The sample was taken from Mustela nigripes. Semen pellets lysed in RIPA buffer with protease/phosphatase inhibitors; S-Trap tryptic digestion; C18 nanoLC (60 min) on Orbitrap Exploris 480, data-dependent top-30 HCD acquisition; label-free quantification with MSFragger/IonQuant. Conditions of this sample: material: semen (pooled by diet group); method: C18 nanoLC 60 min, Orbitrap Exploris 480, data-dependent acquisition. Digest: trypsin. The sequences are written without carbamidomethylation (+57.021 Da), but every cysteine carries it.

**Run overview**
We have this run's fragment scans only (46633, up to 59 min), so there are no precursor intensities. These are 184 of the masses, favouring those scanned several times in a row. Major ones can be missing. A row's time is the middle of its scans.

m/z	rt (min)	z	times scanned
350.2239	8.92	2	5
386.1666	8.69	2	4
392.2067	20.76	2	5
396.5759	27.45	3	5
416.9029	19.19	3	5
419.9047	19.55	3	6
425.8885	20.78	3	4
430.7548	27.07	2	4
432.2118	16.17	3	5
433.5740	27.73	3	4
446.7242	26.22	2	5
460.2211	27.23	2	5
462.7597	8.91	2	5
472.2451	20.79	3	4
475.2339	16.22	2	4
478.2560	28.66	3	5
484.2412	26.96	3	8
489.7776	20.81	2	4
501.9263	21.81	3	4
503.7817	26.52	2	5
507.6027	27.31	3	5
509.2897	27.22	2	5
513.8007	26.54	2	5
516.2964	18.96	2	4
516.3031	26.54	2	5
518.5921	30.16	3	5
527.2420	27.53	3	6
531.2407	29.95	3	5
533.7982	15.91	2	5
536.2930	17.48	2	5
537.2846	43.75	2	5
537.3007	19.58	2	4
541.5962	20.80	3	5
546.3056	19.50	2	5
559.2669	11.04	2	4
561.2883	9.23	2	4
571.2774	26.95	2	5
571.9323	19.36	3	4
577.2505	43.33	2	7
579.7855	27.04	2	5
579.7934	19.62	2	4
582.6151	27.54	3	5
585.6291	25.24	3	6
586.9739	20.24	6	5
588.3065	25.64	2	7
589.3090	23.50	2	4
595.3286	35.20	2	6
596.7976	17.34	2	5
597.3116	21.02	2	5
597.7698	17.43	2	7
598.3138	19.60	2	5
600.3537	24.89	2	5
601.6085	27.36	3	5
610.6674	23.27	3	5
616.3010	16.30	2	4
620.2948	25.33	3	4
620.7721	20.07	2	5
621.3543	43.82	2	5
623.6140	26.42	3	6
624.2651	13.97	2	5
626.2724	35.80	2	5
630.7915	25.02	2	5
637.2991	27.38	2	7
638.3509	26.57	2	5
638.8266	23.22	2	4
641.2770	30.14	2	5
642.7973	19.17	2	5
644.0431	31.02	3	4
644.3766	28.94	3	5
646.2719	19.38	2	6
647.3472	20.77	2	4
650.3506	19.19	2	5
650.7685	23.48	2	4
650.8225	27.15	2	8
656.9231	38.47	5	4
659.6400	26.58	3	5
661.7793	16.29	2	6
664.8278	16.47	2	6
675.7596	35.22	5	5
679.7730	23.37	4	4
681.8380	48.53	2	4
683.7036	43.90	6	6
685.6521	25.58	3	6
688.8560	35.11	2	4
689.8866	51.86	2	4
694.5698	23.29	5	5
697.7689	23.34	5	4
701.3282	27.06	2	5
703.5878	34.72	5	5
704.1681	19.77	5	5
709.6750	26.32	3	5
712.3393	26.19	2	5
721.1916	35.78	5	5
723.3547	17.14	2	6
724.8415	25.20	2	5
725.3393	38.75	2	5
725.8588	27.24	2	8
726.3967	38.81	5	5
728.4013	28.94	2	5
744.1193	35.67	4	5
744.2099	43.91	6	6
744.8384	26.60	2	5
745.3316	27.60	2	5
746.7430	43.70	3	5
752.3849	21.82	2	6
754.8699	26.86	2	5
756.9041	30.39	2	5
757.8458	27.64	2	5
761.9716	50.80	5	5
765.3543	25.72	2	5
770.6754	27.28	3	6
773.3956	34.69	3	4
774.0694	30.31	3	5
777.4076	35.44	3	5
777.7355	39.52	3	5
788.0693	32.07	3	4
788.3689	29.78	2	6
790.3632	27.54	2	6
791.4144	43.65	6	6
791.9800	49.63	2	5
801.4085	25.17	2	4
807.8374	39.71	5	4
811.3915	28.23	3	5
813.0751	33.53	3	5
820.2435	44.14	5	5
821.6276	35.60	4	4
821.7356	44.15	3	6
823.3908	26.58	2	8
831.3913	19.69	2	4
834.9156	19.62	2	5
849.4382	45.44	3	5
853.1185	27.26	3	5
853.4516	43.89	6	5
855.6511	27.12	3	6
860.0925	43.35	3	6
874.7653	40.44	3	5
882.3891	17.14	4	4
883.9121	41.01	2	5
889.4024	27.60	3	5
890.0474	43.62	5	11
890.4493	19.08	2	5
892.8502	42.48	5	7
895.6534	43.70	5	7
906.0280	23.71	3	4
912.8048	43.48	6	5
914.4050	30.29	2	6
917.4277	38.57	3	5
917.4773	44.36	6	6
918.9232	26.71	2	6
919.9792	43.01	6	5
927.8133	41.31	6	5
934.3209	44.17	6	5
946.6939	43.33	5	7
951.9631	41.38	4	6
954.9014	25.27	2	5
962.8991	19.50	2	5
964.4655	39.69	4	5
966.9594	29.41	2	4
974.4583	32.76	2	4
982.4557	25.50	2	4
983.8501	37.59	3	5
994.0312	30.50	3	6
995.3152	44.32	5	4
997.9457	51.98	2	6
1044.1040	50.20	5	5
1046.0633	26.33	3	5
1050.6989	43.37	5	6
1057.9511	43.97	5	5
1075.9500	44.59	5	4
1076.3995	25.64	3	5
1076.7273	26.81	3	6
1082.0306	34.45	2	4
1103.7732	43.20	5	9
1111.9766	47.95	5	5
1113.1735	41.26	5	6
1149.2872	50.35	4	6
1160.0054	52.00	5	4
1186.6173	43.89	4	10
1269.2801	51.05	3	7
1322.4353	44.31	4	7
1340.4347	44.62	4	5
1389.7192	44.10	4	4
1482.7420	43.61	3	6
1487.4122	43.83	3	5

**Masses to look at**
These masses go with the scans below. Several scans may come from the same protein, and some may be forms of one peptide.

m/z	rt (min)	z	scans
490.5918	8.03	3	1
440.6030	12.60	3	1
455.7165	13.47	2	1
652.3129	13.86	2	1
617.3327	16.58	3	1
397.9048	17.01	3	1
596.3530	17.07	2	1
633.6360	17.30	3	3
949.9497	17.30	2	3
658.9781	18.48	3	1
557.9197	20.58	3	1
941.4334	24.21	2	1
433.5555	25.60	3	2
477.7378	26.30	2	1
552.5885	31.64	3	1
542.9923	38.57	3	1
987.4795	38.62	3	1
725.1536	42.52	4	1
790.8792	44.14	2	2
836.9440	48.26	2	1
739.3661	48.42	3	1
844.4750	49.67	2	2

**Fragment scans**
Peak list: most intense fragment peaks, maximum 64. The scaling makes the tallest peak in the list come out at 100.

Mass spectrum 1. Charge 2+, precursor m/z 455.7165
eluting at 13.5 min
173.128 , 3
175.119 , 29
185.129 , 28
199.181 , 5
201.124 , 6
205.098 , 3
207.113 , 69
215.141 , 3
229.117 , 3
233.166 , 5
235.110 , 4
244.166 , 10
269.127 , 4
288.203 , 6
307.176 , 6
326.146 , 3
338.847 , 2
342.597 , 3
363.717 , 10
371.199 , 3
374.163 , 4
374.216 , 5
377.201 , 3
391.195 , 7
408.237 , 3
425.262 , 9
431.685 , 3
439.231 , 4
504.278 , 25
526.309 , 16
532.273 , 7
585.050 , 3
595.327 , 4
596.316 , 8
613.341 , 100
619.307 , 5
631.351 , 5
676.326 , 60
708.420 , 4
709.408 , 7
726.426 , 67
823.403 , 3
Best candidate: SFGDISER, probability 99%
Protein: Polypeptide N-acetylgalactosaminyltransferase (GALNT6, M3Y929, Mustela putorius)
Annotated peaks: {"175.119": "y(1)", "207.113": "a(2)", "235.110": "b(2)", "374.163": "y(3)-NH3", "391.195": "y(3)", "504.278": "y(4)", "619.307": "y(5)", "676.326": "y(6)", "823.403": "y(7)"}
Looks chimeric with: ALISTHLR/2 at m/z 455.78, with b(2) 185.129, y(2) 288.203, y(3) 425.262, y(4) 526.309, y(5) 613.341, y(6) 726.426

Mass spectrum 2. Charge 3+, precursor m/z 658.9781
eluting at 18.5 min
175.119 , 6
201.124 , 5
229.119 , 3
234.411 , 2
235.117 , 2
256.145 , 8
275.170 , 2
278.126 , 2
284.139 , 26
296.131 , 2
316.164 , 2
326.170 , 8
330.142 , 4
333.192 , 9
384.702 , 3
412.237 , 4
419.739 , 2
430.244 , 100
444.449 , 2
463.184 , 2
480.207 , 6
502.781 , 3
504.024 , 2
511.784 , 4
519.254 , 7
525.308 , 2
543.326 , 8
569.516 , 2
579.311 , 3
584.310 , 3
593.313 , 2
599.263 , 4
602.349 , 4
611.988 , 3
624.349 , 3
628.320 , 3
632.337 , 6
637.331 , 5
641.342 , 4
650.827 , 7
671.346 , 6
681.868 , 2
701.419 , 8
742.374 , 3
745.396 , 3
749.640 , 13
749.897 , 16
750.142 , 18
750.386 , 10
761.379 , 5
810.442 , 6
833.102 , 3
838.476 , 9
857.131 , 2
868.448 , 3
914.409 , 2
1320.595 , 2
Best candidate: NSQVPKDEEWELTQDR isolated at M+1, probability 90%
Protein: Polypeptide N-acetylgalactosaminyltransferase (GALNT6, M3Y929, Mustela putorius)
Annotated peaks: {"175.119": "y(1)", "330.142": "b(3)", "519.254": "y(4)", "632.337": "y(5)", "637.331": "b(6)-NH3", "761.379": "y(6)"}

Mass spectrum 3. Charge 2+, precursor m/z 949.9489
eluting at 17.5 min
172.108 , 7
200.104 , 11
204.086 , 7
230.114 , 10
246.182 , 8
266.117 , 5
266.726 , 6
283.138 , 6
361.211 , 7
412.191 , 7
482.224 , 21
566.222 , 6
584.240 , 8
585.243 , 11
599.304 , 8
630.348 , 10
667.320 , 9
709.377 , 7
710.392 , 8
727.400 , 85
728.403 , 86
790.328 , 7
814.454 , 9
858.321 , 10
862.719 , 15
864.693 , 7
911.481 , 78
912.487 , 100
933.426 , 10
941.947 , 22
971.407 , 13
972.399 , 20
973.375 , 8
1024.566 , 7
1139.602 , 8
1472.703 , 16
Best candidate: QATQGDCNIPSPPATDVK, probability 90%
Protein: Diazepam-binding inhibitor-like 5 (M3Z713, Mustela putorius)
Annotated peaks: {"172.108": "a(2)", "200.104": "b(2)", "246.182": "y(2)", "283.138": "b(3)-H2O", "361.211": "y(3)", "482.224": "int. PPATD", "584.240": "b(6)-NH3", "630.348": "y(6)", "727.400": "y(7)", "911.481": "y(9)", "1024.566": "y(10)"}

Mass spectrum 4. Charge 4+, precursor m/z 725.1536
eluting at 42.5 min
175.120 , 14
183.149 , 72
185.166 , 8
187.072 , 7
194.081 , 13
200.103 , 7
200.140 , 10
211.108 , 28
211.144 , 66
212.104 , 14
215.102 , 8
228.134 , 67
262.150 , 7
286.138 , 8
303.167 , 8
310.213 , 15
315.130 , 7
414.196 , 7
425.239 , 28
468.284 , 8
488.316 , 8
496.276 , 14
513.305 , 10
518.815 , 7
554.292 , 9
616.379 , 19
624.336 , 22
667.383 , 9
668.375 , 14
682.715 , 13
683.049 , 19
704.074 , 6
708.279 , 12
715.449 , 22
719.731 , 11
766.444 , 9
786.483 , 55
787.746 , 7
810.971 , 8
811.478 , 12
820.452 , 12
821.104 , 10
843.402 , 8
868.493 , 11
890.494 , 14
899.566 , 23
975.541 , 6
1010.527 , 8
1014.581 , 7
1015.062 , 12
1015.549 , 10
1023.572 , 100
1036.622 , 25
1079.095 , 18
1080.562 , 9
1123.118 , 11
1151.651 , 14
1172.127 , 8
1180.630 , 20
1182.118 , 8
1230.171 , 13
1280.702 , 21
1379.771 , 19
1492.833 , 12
Best candidate: VQPLVDAQPNVDKLVEDHLAVQSLIR isolated at M+1, probability 99%
Protein: 2-oxoglutarate dehydrogenase complex component E1 (OGDH, A0A8U0VAT1, Mustela putorius)
Annotated peaks: {"175.120": "y(1)", "183.149": "int. PL-CO", "187.072": "int. DA", "200.103": "int. AQ", "200.140": "a(2)", "211.108": "b(2)-NH3", "211.144": "int. PL", "212.104": "int. PN", "215.102": "int. VD", "228.134": "b(2)", "286.138": "int. VDA", "310.213": "int. PLV", "315.130": "int. DAQ", "414.196": "int. VDAQ", "425.239": "int. PLVD", "488.316": "y(4)", "496.276": "int. PLVDA", "518.815": "y(9)²⁺", "554.292": "int. PNVDK", "616.379": "y(5)", "624.336": "int. PLVDAQ", "682.715": "y(18)³⁺", "683.049": "y(18)³⁺ iso1", "715.449": "y(6)", "786.483": "y(7)", "810.971": "y(14)²⁺", "811.478": "y(14)²⁺ iso1", "820.452": "y(22)³⁺", "868.493": "y(15)²⁺", "890.494": "y(24)³⁺", "899.566": "y(8)", "1014.581": "y(18)-H2O²⁺", "1015.062": "y(18)-NH3²⁺", "1023.572": "y(18)²⁺", "1036.622": "y(9)", "1079.095": "y(19)-NH3²⁺", "1123.118": "y(20)²⁺", "1151.651": "y(10)", "1172.127": "y(21)-NH3²⁺", "1180.630": "y(21)²⁺", "1230.171": "y(22)²⁺", "1280.702": "y(11)", "1379.771": "y(12)", "1492.833": "y(13)"}

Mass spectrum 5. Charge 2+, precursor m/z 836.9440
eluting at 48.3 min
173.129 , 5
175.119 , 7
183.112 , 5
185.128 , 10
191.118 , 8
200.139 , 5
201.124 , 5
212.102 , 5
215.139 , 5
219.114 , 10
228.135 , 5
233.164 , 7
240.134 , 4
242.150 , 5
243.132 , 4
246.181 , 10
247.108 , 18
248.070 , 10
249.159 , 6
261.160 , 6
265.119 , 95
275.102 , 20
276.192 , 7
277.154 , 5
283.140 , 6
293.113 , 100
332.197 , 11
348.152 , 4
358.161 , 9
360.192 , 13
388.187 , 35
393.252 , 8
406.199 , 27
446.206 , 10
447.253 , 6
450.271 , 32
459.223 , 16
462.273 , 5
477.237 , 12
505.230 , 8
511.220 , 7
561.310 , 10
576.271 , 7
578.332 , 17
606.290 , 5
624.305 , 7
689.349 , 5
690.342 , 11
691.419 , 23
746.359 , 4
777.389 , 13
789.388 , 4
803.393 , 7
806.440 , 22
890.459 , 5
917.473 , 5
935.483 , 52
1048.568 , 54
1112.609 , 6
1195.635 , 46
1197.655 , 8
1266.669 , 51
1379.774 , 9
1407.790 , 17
Best candidate: EYIAFLEDLQGFVK isolated at M+1, probability 90%
Protein: Complement component 1 Q subcomponent-binding protein, mitochondrial (C1QBP, M3YIJ7, Mustela putorius)
Annotated peaks: {"185.128": "int. IA", "191.118": "int. AF-CO", "215.139": "int. LE-CO", "219.114": "int. AF", "233.164": "int. FL-CO", "242.150": "int. LQ", "243.132": "int. LE", "246.181": "y(2)", "249.159": "int. YI-CO", "261.160": "int. FL", "265.119": "a(2)", "275.102": "b(2)-H2O", "277.154": "int. YI", "293.113": "b(2)", "332.197": "int. IAF", "358.161": "int. LED", "388.187": "b(3)-H2O", "393.252": "y(3)", "406.199": "b(3)", "450.271": "y(4)", "459.223": "b(4)-H2O", "477.237": "b(4)", "505.230": "int. FLED", "561.310": "y(5)-NH3", "578.332": "y(5)", "606.290": "b(5)-H2O", "624.305": "b(5)", "691.419": "y(6)", "806.440": "y(7)", "917.473": "y(8)-H2O", "935.483": "y(8)", "1048.568": "y(9)", "1195.635": "y(10)", "1266.669": "y(11)", "1379.774": "y(12)"}

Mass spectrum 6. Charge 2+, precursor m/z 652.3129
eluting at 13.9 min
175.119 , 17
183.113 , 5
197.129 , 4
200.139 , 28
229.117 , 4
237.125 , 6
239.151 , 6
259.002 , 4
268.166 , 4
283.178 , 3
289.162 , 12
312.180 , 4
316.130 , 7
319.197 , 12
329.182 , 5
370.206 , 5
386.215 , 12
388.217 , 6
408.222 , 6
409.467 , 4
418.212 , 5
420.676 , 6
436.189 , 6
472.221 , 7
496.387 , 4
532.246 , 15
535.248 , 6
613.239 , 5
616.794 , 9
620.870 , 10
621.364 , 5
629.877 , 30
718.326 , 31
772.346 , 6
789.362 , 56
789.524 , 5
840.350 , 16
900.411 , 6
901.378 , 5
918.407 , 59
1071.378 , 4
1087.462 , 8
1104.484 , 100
Best candidate: AKWEAWNENR, probability 99%
Protein: Diazepam-binding inhibitor-like 5 (M3Z713, Mustela putorius)
Annotated peaks: {"175.119": "y(1)", "183.113": "b(2)-NH3", "200.139": "b(2)", "289.162": "y(2)", "316.130": "int. WE", "386.215": "b(3)", "532.246": "y(4)", "616.794": "y(9)²⁺", "718.326": "y(5)", "789.362": "y(6)", "901.378": "y(7)-NH3", "918.407": "y(7)", "1087.462": "y(8)-NH3", "1104.484": "y(8)"}

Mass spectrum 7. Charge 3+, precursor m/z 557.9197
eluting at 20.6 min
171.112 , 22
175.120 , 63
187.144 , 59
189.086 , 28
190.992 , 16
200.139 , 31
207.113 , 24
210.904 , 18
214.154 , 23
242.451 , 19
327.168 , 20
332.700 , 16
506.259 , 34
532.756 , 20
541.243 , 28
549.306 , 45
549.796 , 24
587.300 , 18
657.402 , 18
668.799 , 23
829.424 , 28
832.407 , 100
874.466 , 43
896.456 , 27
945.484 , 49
Best candidate: TSFDEM(ox)LSGTHFQR, probability 90%
Protein: 2-oxoglutarate dehydrogenase complex component E1 (OGDH, A0A8U0VAT1, Mustela putorius)
Annotated peaks: {"175.120": "y(1)", "189.086": "b(2)", "587.300": "y(4)", "668.799": "y(11)²⁺", "832.407": "y(7)", "945.484": "y(8)"}

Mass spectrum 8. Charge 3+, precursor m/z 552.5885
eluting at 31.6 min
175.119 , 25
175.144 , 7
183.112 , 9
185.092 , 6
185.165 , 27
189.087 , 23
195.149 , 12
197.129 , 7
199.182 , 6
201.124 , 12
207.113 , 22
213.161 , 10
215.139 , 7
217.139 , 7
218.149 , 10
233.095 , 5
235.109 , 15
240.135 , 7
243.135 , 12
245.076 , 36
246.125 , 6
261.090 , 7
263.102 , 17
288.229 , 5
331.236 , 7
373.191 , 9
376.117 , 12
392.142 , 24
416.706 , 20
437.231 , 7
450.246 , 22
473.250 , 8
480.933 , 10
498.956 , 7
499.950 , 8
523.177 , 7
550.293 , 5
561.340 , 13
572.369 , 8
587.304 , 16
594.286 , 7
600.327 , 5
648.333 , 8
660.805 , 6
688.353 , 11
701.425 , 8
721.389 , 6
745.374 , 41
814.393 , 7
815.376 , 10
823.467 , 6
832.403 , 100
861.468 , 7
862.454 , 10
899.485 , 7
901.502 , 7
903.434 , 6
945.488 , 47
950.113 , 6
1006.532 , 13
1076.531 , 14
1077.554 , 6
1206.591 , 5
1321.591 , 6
Compared with scan 7, the neutral mass is about 15.99 Da lighter. The peaks in common include that scan's b(2), y(1), y(4), y(7) and y(8). Moved by the same mass, divided by the ion's charge: scan 7's y(11)²⁺ to 660.805.
Best candidate: TSFDEMLSGTHFQR, probability 99%
Protein: 2-oxoglutarate dehydrogenase complex component E1 (OGDH, A0A8U0VAT1, Mustela putorius)
Annotated peaks: {"175.119": "y(1)", "183.112": "int. LS-H2O", "189.087": "b(2)", "201.124": "int. LS", "207.113": "int. SF-CO", "233.095": "int. EM-CO", "235.109": "int. SF", "245.076": "int. DE", "261.090": "int. EM", "263.102": "int. FD", "373.191": "y(6)²⁺", "376.117": "int. DEM", "392.142": "int. FDE", "416.706": "y(7)²⁺", "450.246": "y(3)", "473.250": "y(8)²⁺", "587.304": "y(4)", "594.286": "y(10)-H2O²⁺", "660.805": "y(11)²⁺", "688.353": "y(5)", "745.374": "y(6)", "814.393": "y(7)-H2O", "815.376": "y(7)-NH3", "832.403": "y(7)", "945.488": "y(8)", "1076.531": "y(9)"}

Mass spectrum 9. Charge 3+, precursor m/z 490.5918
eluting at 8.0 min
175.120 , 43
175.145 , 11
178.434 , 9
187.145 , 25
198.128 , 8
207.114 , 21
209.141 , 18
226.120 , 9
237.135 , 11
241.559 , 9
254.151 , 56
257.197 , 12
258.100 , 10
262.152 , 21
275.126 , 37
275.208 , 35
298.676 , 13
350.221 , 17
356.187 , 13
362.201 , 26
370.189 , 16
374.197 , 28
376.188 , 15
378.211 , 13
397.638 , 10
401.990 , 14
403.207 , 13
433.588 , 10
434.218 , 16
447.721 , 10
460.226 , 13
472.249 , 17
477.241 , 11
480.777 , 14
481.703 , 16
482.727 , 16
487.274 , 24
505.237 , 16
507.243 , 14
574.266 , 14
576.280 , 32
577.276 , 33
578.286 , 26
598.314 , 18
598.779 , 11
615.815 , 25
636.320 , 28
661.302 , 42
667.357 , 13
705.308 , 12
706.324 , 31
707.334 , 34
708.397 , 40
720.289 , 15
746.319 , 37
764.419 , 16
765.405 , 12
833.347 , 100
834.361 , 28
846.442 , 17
Best candidate: HHVLHDQNVDKK, probability 99%
Protein: 2-oxoglutarate dehydrogenase complex component E1 (OGDH, A0A8U0VAT1, Mustela putorius)
Annotated peaks: {"257.197": "y(2)-H2O", "275.126": "b(2)", "275.208": "y(2)", "356.187": "b(3)-H2O", "370.189": "b(6)²⁺", "374.197": "b(3)", "434.218": "b(7)²⁺", "482.727": "b(8)-NH3²⁺", "487.274": "b(4)", "598.314": "y(10)²⁺", "846.442": "y(7)"}

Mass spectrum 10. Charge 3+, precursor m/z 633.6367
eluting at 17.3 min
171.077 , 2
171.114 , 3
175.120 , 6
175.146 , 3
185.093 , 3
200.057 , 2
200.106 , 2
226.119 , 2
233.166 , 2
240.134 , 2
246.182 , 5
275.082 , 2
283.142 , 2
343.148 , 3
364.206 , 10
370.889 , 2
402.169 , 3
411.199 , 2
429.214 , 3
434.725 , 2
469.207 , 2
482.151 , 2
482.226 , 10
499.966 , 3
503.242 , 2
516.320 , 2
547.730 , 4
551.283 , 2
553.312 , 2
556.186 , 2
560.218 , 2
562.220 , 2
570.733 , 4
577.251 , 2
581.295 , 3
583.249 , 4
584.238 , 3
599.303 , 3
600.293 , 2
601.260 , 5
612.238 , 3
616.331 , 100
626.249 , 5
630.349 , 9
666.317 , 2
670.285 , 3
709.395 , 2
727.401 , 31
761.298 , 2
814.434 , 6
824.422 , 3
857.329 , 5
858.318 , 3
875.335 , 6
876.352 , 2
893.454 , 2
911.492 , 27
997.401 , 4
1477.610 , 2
The same neutral mass as scan 3, in a different charge state and at about the same time. Shared peaks include that scan's b(2), y(2), y(6), y(7) and y(9).
Best candidate: QATQGDCNIPSPPATDVK, probability 99%
Protein: Diazepam-binding inhibitor-like 5 (M3Z713, Mustela putorius)
Annotated peaks: {"200.106": "b(2)", "246.182": "y(2)", "283.142": "b(3)-H2O", "364.206": "y(7)²⁺", "411.199": "b(4)-H2O", "429.214": "b(4)", "469.207": "b(5)-NH3", "482.226": "int. PPATD", "551.283": "int. PSPPAT", "581.295": "int. PPATDV", "583.249": "b(6)-H2O", "584.238": "b(6)-NH3", "601.260": "b(6)", "630.349": "y(6)", "709.395": "y(7)-H2O", "727.401": "y(7)", "761.298": "b(7)", "814.434": "y(8)", "857.329": "b(8)-H2O", "858.318": "b(8)-NH3", "875.335": "b(8)", "911.492": "y(9)"}

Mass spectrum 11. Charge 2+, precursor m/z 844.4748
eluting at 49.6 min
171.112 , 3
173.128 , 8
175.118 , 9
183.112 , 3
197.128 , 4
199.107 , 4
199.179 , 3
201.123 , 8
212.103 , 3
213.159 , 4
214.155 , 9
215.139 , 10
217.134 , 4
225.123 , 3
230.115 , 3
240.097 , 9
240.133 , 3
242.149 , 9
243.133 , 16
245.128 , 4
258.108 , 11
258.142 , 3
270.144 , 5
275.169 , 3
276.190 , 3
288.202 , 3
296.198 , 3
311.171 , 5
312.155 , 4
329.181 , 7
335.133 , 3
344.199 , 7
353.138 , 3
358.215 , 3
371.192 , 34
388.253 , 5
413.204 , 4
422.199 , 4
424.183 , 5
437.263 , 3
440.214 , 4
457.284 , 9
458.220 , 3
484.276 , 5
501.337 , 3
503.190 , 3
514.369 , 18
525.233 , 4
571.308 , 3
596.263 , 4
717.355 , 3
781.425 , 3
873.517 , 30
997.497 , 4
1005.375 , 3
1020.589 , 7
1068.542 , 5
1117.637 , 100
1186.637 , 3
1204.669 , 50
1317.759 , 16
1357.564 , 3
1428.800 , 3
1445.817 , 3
Best candidate: IEQLSPFPFDLLLR, probability 99%
Protein: 2-oxoglutarate dehydrogenase complex component E1 (OGDH, A0A8U0VAT1, Mustela putorius)
Annotated peaks: {"173.128": "int. LS-CO", "175.118": "y(1)", "183.112": "int. LS-H2O", "201.123": "int. LS", "214.155": "int. QL-CO", "215.139": "a(2)", "217.134": "int. PF-CO", "225.123": "b(2)-H2O", "230.115": "int. EQ-CO", "240.097": "int. EQ-H2O", "242.149": "int. QL", "243.133": "b(2)", "245.128": "int. PF", "258.108": "int. EQ", "288.202": "y(2)", "311.171": "int. QLS-H2O", "329.181": "int. QLS", "371.192": "b(3)", "437.263": "y(7)²⁺", "458.220": "int. EQLS", "484.276": "b(4)", "514.369": "y(4)", "571.308": "b(5)", "717.355": "int. PFPFDL", "873.517": "y(7)", "1020.589": "y(8)", "1117.637": "y(9)", "1204.669": "y(10)", "1317.759": "y(11)", "1428.800": "y(12)-NH3", "1445.817": "y(12)"}

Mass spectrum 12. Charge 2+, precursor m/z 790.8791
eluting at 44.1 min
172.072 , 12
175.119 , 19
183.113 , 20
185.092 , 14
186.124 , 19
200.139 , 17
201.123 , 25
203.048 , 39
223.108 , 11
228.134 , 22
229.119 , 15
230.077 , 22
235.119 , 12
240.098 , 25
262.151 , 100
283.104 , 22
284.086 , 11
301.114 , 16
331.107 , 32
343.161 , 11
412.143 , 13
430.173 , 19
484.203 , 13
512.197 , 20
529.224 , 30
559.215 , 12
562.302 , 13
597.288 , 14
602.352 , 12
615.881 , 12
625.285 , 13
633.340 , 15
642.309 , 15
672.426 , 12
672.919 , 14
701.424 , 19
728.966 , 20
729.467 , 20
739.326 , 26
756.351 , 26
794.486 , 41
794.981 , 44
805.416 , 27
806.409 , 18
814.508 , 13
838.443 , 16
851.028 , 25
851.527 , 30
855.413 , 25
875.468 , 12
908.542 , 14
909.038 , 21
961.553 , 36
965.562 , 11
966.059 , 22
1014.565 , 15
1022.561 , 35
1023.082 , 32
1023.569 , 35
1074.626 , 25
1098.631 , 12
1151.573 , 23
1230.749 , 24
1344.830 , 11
Best candidate: (ac)-CQVEFELACAAIK, probability 90%
Protein: Diazepam-binding inhibitor-like 5 (M3Z713, Mustela putorius)
Annotated peaks: {"203.048": "b(1)", "331.107": "b(2)", "430.173": "b(3)", "559.215": "b(4)", "562.302": "y(5)", "633.340": "y(6)", "875.468": "y(8)", "1151.573": "y(10)"}

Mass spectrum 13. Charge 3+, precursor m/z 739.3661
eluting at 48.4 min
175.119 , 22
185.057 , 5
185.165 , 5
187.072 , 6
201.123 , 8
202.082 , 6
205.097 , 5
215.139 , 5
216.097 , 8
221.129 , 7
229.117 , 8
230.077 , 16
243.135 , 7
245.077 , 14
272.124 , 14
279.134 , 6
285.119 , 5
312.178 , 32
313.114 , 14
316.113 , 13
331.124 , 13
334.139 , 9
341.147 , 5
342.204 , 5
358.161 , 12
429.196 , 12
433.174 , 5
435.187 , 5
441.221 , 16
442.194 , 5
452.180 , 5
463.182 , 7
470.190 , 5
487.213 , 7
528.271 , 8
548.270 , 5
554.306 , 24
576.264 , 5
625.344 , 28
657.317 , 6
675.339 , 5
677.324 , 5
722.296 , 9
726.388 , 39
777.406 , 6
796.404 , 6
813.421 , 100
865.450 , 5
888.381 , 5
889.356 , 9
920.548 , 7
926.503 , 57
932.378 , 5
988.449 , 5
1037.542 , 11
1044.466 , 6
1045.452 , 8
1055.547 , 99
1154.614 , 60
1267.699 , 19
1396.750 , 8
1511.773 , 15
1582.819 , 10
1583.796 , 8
Best candidate: GVDNTFADELVELSTALEHR, probability 99%
Protein: Complement component 1 Q subcomponent-binding protein, mitochondrial (C1QBP, M3YIJ7, Mustela putorius)
Annotated peaks: {"175.119": "y(1)", "187.072": "int. AD", "201.123": "int. LS", "202.082": "int. DN-CO", "215.139": "int. EL-CO", "216.097": "int. NT", "229.117": "int. VE", "230.077": "int. DN", "243.135": "int. EL", "245.077": "int. DE", "272.124": "b(3)", "312.178": "y(2)", "313.114": "int. DNT-H2O", "316.113": "int. ADE", "331.124": "int. DNT", "334.139": "int. FAD", "342.204": "int. ELV", "358.161": "int. DEL", "429.196": "int. ADEL", "435.187": "int. TFAD", "441.221": "y(3)", "463.182": "int. FADE", "470.190": "b(5)-NH3", "487.213": "b(5)", "528.271": "y(9)²⁺", "554.306": "y(4)", "625.344": "y(5)", "726.388": "y(6)", "796.404": "y(7)-NH3", "813.421": "y(7)", "865.450": "y(15)²⁺", "926.503": "y(8)", "932.378": "b(9)-NH3", "1037.542": "y(9)-H2O", "1044.466": "b(10)-H2O", "1045.452": "b(10)-NH3", "1055.547": "y(9)", "1154.614": "y(10)", "1267.699": "y(11)", "1396.750": "y(12)", "1511.773": "y(13)", "1582.819": "y(14)"}

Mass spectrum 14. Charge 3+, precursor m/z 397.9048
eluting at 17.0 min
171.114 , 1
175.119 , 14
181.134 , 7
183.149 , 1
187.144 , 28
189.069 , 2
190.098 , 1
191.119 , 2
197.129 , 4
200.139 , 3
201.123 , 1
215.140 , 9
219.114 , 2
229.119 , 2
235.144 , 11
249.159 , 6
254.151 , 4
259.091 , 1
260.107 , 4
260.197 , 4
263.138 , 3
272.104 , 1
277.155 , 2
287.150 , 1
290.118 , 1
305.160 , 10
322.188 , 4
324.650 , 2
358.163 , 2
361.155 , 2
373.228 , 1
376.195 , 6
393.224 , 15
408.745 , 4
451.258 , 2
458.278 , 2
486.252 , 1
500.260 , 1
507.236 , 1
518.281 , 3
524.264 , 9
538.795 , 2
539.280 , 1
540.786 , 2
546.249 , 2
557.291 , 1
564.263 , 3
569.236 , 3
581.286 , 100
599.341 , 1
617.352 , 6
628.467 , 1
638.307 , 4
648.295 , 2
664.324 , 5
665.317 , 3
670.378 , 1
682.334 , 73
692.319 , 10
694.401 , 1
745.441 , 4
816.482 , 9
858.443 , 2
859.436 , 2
Best candidate: IYVAKVEELK, probability 90%
Protein: Diazepam-binding inhibitor-like 5 (M3Z713, Mustela putorius)
Annotated peaks: {"249.159": "a(2)", "260.197": "y(2)", "277.155": "b(2)", "373.228": "y(6)²⁺", "408.745": "y(7)²⁺", "458.278": "y(8)²⁺", "518.281": "y(4)", "599.341": "y(5)-H2O", "617.352": "y(5)", "745.441": "y(6)", "816.482": "y(7)"}

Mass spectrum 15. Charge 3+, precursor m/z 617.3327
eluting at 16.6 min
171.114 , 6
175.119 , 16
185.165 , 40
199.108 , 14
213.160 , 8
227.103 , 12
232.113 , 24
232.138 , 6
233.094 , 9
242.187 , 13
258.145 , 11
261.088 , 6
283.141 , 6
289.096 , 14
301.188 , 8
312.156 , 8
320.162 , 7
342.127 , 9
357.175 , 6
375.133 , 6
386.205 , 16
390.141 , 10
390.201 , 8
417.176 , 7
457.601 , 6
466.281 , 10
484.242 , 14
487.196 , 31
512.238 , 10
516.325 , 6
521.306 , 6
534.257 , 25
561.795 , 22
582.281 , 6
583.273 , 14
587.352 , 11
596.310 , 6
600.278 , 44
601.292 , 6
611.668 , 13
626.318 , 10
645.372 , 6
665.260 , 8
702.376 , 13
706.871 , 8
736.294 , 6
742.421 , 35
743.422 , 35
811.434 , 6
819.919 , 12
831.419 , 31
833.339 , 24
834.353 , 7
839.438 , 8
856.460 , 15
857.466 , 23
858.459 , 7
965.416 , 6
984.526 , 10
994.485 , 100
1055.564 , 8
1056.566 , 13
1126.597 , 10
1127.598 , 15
Best candidate: VIPEDGLAAQNPENVKR, probability 99%
Protein: 2-oxoglutarate dehydrogenase complex component E1 (OGDH, A0A8U0VAT1, Mustela putorius)
Annotated peaks: {"175.119": "y(1)", "185.165": "a(2)", "213.160": "b(2)", "516.325": "y(4)", "645.372": "y(5)", "742.421": "y(6)", "839.438": "y(7)-NH3", "856.460": "y(7)", "984.526": "y(8)", "1055.564": "y(9)", "1126.597": "y(10)"}

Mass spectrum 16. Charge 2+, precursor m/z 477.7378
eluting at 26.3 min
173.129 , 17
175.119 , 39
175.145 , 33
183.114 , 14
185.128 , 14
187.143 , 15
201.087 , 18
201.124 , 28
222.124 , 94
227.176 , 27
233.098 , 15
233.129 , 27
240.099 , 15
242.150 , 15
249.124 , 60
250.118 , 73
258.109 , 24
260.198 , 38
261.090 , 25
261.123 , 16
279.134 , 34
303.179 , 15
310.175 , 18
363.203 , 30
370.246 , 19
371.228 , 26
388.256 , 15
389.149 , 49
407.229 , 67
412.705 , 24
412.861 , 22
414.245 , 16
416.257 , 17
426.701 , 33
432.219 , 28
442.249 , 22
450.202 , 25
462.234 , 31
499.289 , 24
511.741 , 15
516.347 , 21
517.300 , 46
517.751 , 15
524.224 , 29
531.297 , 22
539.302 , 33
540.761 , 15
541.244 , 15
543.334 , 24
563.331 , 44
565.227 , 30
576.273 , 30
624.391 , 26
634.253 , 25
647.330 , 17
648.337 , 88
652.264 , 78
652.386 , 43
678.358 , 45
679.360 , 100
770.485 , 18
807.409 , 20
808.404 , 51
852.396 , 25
Best candidate: FEDFLQR, probability 90%
Protein: 2-oxoglutarate dehydrogenase complex component E1 (OGDH, A0A8U0VAT1, Mustela putorius)
Annotated peaks: {"175.119": "y(1)", "249.124": "a(2)", "303.179": "y(2)", "563.331": "y(4)", "678.358": "y(5)", "807.409": "y(6)"}

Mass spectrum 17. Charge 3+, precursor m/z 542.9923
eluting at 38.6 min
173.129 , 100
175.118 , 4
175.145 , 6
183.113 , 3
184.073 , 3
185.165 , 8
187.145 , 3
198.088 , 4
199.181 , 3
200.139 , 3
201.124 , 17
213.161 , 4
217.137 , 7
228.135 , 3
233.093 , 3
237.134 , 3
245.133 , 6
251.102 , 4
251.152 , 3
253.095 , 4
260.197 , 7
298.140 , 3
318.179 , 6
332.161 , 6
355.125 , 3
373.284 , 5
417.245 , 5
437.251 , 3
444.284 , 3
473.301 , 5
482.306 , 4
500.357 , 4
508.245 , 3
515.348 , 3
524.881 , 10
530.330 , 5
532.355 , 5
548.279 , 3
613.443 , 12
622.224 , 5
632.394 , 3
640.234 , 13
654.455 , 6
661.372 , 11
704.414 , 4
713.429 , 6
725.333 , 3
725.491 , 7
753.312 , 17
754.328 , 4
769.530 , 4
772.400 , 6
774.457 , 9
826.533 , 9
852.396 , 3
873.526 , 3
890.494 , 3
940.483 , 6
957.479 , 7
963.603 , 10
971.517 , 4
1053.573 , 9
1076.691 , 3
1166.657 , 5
Best candidate: TVYSVLHTAPAILLK isolated at M+1, probability 99%
Protein: Polypeptide N-acetylgalactosaminyltransferase (GALNT6, M3Y929, Mustela putorius)
Annotated peaks: {"173.129": "a(2)", "183.113": "b(2)-H2O", "185.165": "int. VL-CO", "187.145": "y(3)²⁺", "201.124": "b(2)", "213.161": "int. VL", "233.093": "int. YS-H2O", "251.102": "int. YS", "251.152": "int. LH", "260.197": "y(2)", "373.284": "y(3)", "437.251": "int. SVLH", "473.301": "y(9)-H2O²⁺", "482.306": "y(9)²⁺", "530.330": "y(10)-NH3²⁺", "654.455": "y(6)", "704.414": "y(13)-H2O²⁺", "713.429": "y(13)²⁺", "725.491": "y(7)", "826.533": "y(8)", "963.603": "y(9)", "1076.691": "y(10)"}

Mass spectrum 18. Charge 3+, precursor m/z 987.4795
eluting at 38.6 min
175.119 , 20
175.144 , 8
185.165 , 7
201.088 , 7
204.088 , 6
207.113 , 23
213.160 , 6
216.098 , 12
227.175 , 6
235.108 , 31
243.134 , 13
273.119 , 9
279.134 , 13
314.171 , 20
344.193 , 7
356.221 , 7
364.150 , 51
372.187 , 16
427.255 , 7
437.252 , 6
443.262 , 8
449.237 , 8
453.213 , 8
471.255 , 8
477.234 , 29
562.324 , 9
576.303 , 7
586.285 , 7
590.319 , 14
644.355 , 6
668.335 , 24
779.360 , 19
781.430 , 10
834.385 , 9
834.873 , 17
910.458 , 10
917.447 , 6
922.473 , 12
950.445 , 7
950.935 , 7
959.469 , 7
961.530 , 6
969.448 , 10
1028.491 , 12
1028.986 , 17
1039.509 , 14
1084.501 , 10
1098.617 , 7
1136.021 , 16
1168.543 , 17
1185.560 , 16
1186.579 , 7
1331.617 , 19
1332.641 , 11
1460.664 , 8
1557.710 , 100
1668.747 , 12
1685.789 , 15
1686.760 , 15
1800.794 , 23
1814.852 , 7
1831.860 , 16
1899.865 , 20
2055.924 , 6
Best candidate: YAELLVSQGVVDQPEYEEEISKYDR isolated at M+1, probability 99%
Protein: 2-oxoglutarate dehydrogenase complex component E1 (OGDH, A0A8U0VAT1, Mustela putorius)
Annotated peaks: {"175.119": "y(1)", "185.165": "int. LV-CO", "201.088": "int. AE", "207.113": "a(2)", "213.160": "int. LV", "216.098": "int. SQ", "227.175": "int. LL", "235.108": "b(2)", "243.134": "int. EL", "273.119": "y(2)-NH3", "314.171": "int. AEL", "356.221": "int. ELL", "364.150": "b(3)", "372.187": "int. VSQG", "427.255": "int. AELL", "449.237": "a(4)", "453.213": "y(3)", "477.234": "b(4)", "562.324": "a(5)", "590.319": "b(5)", "668.335": "y(5)", "779.360": "y(12)²⁺", "781.430": "y(6)", "834.385": "y(13)-H2O²⁺", "834.873": "y(13)-NH3²⁺", "910.458": "y(7)", "950.445": "y(15)²⁺", "1028.491": "y(17)²⁺", "1028.986": "y(17)²⁺ iso1", "1039.509": "y(8)", "1136.021": "y(19)²⁺", "1168.543": "y(9)", "1185.560": "y(20)²⁺", "1331.617": "y(10)", "1460.664": "y(11)", "1557.710": "y(12)", "1668.747": "y(13)-NH3", "1685.789": "y(13)", "1800.794": "y(14)", "1899.865": "y(15)", "2055.924": "y(17)"}

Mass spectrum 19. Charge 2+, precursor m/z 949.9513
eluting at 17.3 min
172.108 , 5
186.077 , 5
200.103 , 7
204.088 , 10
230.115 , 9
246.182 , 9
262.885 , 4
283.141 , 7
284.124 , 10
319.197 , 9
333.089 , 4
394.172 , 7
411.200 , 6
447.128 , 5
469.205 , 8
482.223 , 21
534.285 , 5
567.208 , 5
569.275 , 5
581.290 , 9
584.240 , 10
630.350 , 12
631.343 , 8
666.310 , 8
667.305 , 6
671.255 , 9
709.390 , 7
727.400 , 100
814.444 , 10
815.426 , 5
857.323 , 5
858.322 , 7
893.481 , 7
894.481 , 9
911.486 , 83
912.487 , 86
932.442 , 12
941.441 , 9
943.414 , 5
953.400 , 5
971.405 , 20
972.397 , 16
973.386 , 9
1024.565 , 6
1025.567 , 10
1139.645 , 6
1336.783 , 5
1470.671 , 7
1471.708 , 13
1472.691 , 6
The same neutral mass as scan 10, at another charge and at about the same time. Recurring here: that scan's b(2), y(2), y(6), y(7), y(8) and y(9).
Best candidate: QATQGDCNIPSPPATDVK, probability 90%
Protein: Diazepam-binding inhibitor-like 5 (M3Z713, Mustela putorius)
Annotated peaks: {"172.108": "a(2)", "200.103": "b(2)", "230.115": "int. TQ", "246.182": "y(2)", "283.141": "b(3)-H2O", "284.124": "b(3)-NH3", "333.089": "int. GDC", "411.200": "b(4)-H2O", "447.128": "int. GDCN", "469.205": "b(5)-NH3", "482.223": "int. PPATD", "581.290": "int. PPATDV", "584.240": "b(6)-NH3", "630.350": "y(6)", "709.390": "y(7)-H2O", "727.400": "y(7)", "814.444": "y(8)", "857.323": "b(8)-H2O", "893.481": "y(9)-H2O", "911.486": "y(9)", "912.487": "y(9) iso1", "941.441": "precursor-NH3²⁺", "971.405": "b(9)-NH3", "1024.565": "y(10)", "1470.671": "y(14)"}

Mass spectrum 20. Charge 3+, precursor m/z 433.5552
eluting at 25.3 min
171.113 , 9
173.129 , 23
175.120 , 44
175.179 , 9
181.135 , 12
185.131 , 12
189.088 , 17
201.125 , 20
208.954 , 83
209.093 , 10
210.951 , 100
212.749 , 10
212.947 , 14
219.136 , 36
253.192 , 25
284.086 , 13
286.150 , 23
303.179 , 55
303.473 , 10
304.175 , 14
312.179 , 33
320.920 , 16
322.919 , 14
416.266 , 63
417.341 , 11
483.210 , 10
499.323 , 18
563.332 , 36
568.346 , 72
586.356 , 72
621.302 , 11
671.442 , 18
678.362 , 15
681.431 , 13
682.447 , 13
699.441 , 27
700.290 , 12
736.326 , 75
Relative to scan 16, this peptide measures about 344.18 Da heavier. Shared peaks include scan 16's y(1), y(2), y(4) and y(5).
Best candidate: STRFEDFLQR, probability 95%
Protein: 2-oxoglutarate dehydrogenase complex component E1 (OGDH, A0A8U0VAT1, Mustela putorius)
Annotated peaks: {"175.120": "y(1)", "189.088": "b(2)", "286.150": "y(2)-NH3", "303.179": "y(2)", "416.266": "y(3)", "563.332": "y(4)", "621.302": "b(5)", "678.362": "y(5)", "736.326": "b(6)"}

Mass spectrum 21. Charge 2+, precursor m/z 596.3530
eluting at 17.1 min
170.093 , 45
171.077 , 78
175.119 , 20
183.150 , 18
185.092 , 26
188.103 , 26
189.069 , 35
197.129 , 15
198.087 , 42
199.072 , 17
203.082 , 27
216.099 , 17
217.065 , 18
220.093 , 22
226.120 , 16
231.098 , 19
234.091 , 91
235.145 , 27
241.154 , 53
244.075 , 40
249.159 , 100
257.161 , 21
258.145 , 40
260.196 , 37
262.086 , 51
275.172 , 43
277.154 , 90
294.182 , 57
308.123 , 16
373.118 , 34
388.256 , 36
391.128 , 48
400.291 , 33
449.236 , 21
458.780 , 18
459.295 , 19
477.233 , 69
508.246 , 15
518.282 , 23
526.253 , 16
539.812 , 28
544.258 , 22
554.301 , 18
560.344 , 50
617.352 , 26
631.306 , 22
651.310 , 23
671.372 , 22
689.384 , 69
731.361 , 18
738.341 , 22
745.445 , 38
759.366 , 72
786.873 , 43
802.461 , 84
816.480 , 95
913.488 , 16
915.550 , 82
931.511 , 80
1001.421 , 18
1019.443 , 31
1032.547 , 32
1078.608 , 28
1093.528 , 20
Same neutral mass as scan 14, at another charge and at about the same time. Recurring here: that scan's b(2), y(2), y(4), y(5), y(6) and y(7).
Best candidate: IYVAKVEELK, probability 99%
Protein: Diazepam-binding inhibitor-like 5 (M3Z713, Mustela putorius)
Annotated peaks: {"249.159": "a(2)", "260.196": "y(2)", "277.154": "b(2)", "518.282": "y(4)", "539.812": "y(9)²⁺", "617.352": "y(5)", "745.445": "y(6)", "816.480": "y(7)", "915.550": "y(8)", "1078.608": "y(9)"}

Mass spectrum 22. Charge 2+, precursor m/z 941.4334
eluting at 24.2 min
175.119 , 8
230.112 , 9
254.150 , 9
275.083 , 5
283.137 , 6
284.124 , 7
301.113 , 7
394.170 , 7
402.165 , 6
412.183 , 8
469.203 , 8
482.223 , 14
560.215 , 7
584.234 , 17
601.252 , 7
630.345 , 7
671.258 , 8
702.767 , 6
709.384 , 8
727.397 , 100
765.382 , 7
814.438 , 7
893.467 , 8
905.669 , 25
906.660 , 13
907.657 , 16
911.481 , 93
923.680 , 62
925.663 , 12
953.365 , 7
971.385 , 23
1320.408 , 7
Relative to scan 3, the neutral mass is about 17.03 Da lighter. Recurring here: scan 3's y(6), y(7) and y(9).
Best candidate: (pyro)-QATQGDCNIPSPPATDVK, probability 90%
Protein: Diazepam-binding inhibitor-like 5 (M3Z713, Mustela putorius)
Annotated peaks: {"230.112": "int. TQ", "275.083": "int. CN", "284.124": "b(3)", "301.113": "int. QGD", "394.170": "b(4)-H2O", "402.165": "int. TQGD", "412.183": "b(4)", "469.203": "b(5)", "482.223": "int. PPATD", "584.234": "b(6)", "630.345": "y(6)", "709.384": "y(7)-H2O", "727.397": "y(7)", "814.438": "y(8)", "893.467": "y(9)-H2O", "911.481": "y(9)", "971.385": "b(9)"}

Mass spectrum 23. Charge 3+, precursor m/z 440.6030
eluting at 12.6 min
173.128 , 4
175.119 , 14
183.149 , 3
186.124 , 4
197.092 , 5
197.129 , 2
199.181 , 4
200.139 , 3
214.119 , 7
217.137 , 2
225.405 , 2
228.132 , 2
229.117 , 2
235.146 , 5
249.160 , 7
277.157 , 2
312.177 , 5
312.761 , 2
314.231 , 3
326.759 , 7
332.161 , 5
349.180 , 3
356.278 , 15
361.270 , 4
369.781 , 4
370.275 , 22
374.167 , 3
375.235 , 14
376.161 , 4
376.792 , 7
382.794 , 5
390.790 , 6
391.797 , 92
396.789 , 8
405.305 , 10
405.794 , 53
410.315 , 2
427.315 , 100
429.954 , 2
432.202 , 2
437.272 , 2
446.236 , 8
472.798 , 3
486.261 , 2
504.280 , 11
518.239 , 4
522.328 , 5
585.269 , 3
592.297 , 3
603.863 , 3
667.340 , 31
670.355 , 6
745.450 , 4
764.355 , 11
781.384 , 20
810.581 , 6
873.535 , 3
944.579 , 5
Relative to scan 14, this peptide measures about 128.09 Da heavier. Shared peaks include scan 14's b(2). Moved by the same mass, divided by the ion's charge: scan 14's y(5) to 745.450 (y(6) here), y(6) to 873.535 (y(7) here), y(6)²⁺ to 437.272 (y(7)²⁺ here), y(7) to 944.579 (y(8) here), y(7)²⁺ to 472.798 (y(8)²⁺ here).
Best candidate: IYVAKVEELKK, probability 90%
Protein: Diazepam-binding inhibitor-like 5 (M3Z713, Mustela putorius)
Annotated peaks: {"249.160": "a(2)", "277.157": "b(2)", "437.272": "y(7)²⁺", "472.798": "y(8)²⁺", "522.328": "y(9)²⁺", "603.863": "y(10)²⁺", "745.450": "y(6)", "873.535": "y(7)", "944.579": "y(8)"}
Looks chimeric with: VNYESLR/2 at m/z 440.73, with y(1) 175.119, b(2) 214.119, y(3) 375.235, y(4) 504.280, y(5) 667.340, y(6) 781.384

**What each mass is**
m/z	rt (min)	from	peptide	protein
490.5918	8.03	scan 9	HHVLHDQNVDKK	OGDH
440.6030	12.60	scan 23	IYVAKVEELKK	Diazepam-binding inhibitor-like 5 (M3Z713)
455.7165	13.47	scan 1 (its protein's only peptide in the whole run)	SFGDISER	GALNT6 (rests on one peptide)
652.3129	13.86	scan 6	AKWEAWNENR	Diazepam-binding inhibitor-like 5 (M3Z713)
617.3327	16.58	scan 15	VIPEDGLAAQNPENVKR	OGDH
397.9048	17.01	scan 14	IYVAKVEELK	Diazepam-binding inhibitor-like 5 (M3Z713)
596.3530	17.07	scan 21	IYVAKVEELK	Diazepam-binding inhibitor-like 5 (M3Z713)
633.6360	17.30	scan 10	QATQGDCNIPSPPATDVK	Diazepam-binding inhibitor-like 5 (M3Z713)
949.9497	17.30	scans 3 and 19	QATQGDCNIPSPPATDVK	Diazepam-binding inhibitor-like 5 (M3Z713)
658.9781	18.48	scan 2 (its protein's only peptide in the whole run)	NSQVPKDEEWELTQDR isolated at M+1	GALNT6 (rests on one peptide)
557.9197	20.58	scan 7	TSFDEM(ox)LSGTHFQR	OGDH
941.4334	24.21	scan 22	(pyro)-QATQGDCNIPSPPATDVK	Diazepam-binding inhibitor-like 5 (M3Z713)
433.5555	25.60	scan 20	STRFEDFLQR	OGDH
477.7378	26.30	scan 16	FEDFLQR	OGDH
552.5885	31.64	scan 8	TSFDEMLSGTHFQR	OGDH
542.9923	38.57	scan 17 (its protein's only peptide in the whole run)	TVYSVLHTAPAILLK isolated at M+1	GALNT6 (rests on one peptide)
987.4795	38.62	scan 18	YAELLVSQGVVDQPEYEEEISKYDR isolated at M+1	OGDH
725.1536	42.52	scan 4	VQPLVDAQPNVDKLVEDHLAVQSLIR isolated at M+1	OGDH
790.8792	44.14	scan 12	(ac)-CQVEFELACAAIK	Diazepam-binding inhibitor-like 5 (M3Z713)
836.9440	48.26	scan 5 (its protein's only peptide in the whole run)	EYIAFLEDLQGFVK isolated at M+1	C1QBP (rests on one peptide)
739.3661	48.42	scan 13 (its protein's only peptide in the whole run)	GVDNTFADELVELSTALEHR	C1QBP (rests on one peptide)
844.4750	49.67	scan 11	IEQLSPFPFDLLLR	OGDH

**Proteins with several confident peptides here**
- Scans 1, 2 and 17: 3 peptides of Polypeptide N-acetylgalactosaminyltransferase (GALNT6, M3Y929, Mustela putorius). These scans cover residues 196-210, 458-465 and 572-587 of its 622 residues.
- Scans 3, 6, 10, 12, 14, 19, 21, 22 and 23: 5 peptides of Diazepam-binding inhibitor-like 5 (M3Z713, Mustela putorius). These scans cover residues 2-14, 34-51, 54-63 and 73-83 of its 87 residues.
- Scans 4, 7, 8, 9, 11, 15, 16, 18 and 20: 8 peptides of 2-oxoglutarate dehydrogenase complex component E1 (OGDH, A0A8U0VAT1, Mustela putorius). These scans cover residues 110-135, 276-285, 555-579, 702-713, 885-915 and 945-958 of its 1038 residues.
- Scans 5 and 13: 2 peptides of Complement component 1 Q subcomponent-binding protein, mitochondrial (C1QBP, M3YIJ7, Mustela putorius). These scans cover residues 237-270 of its 272 residues.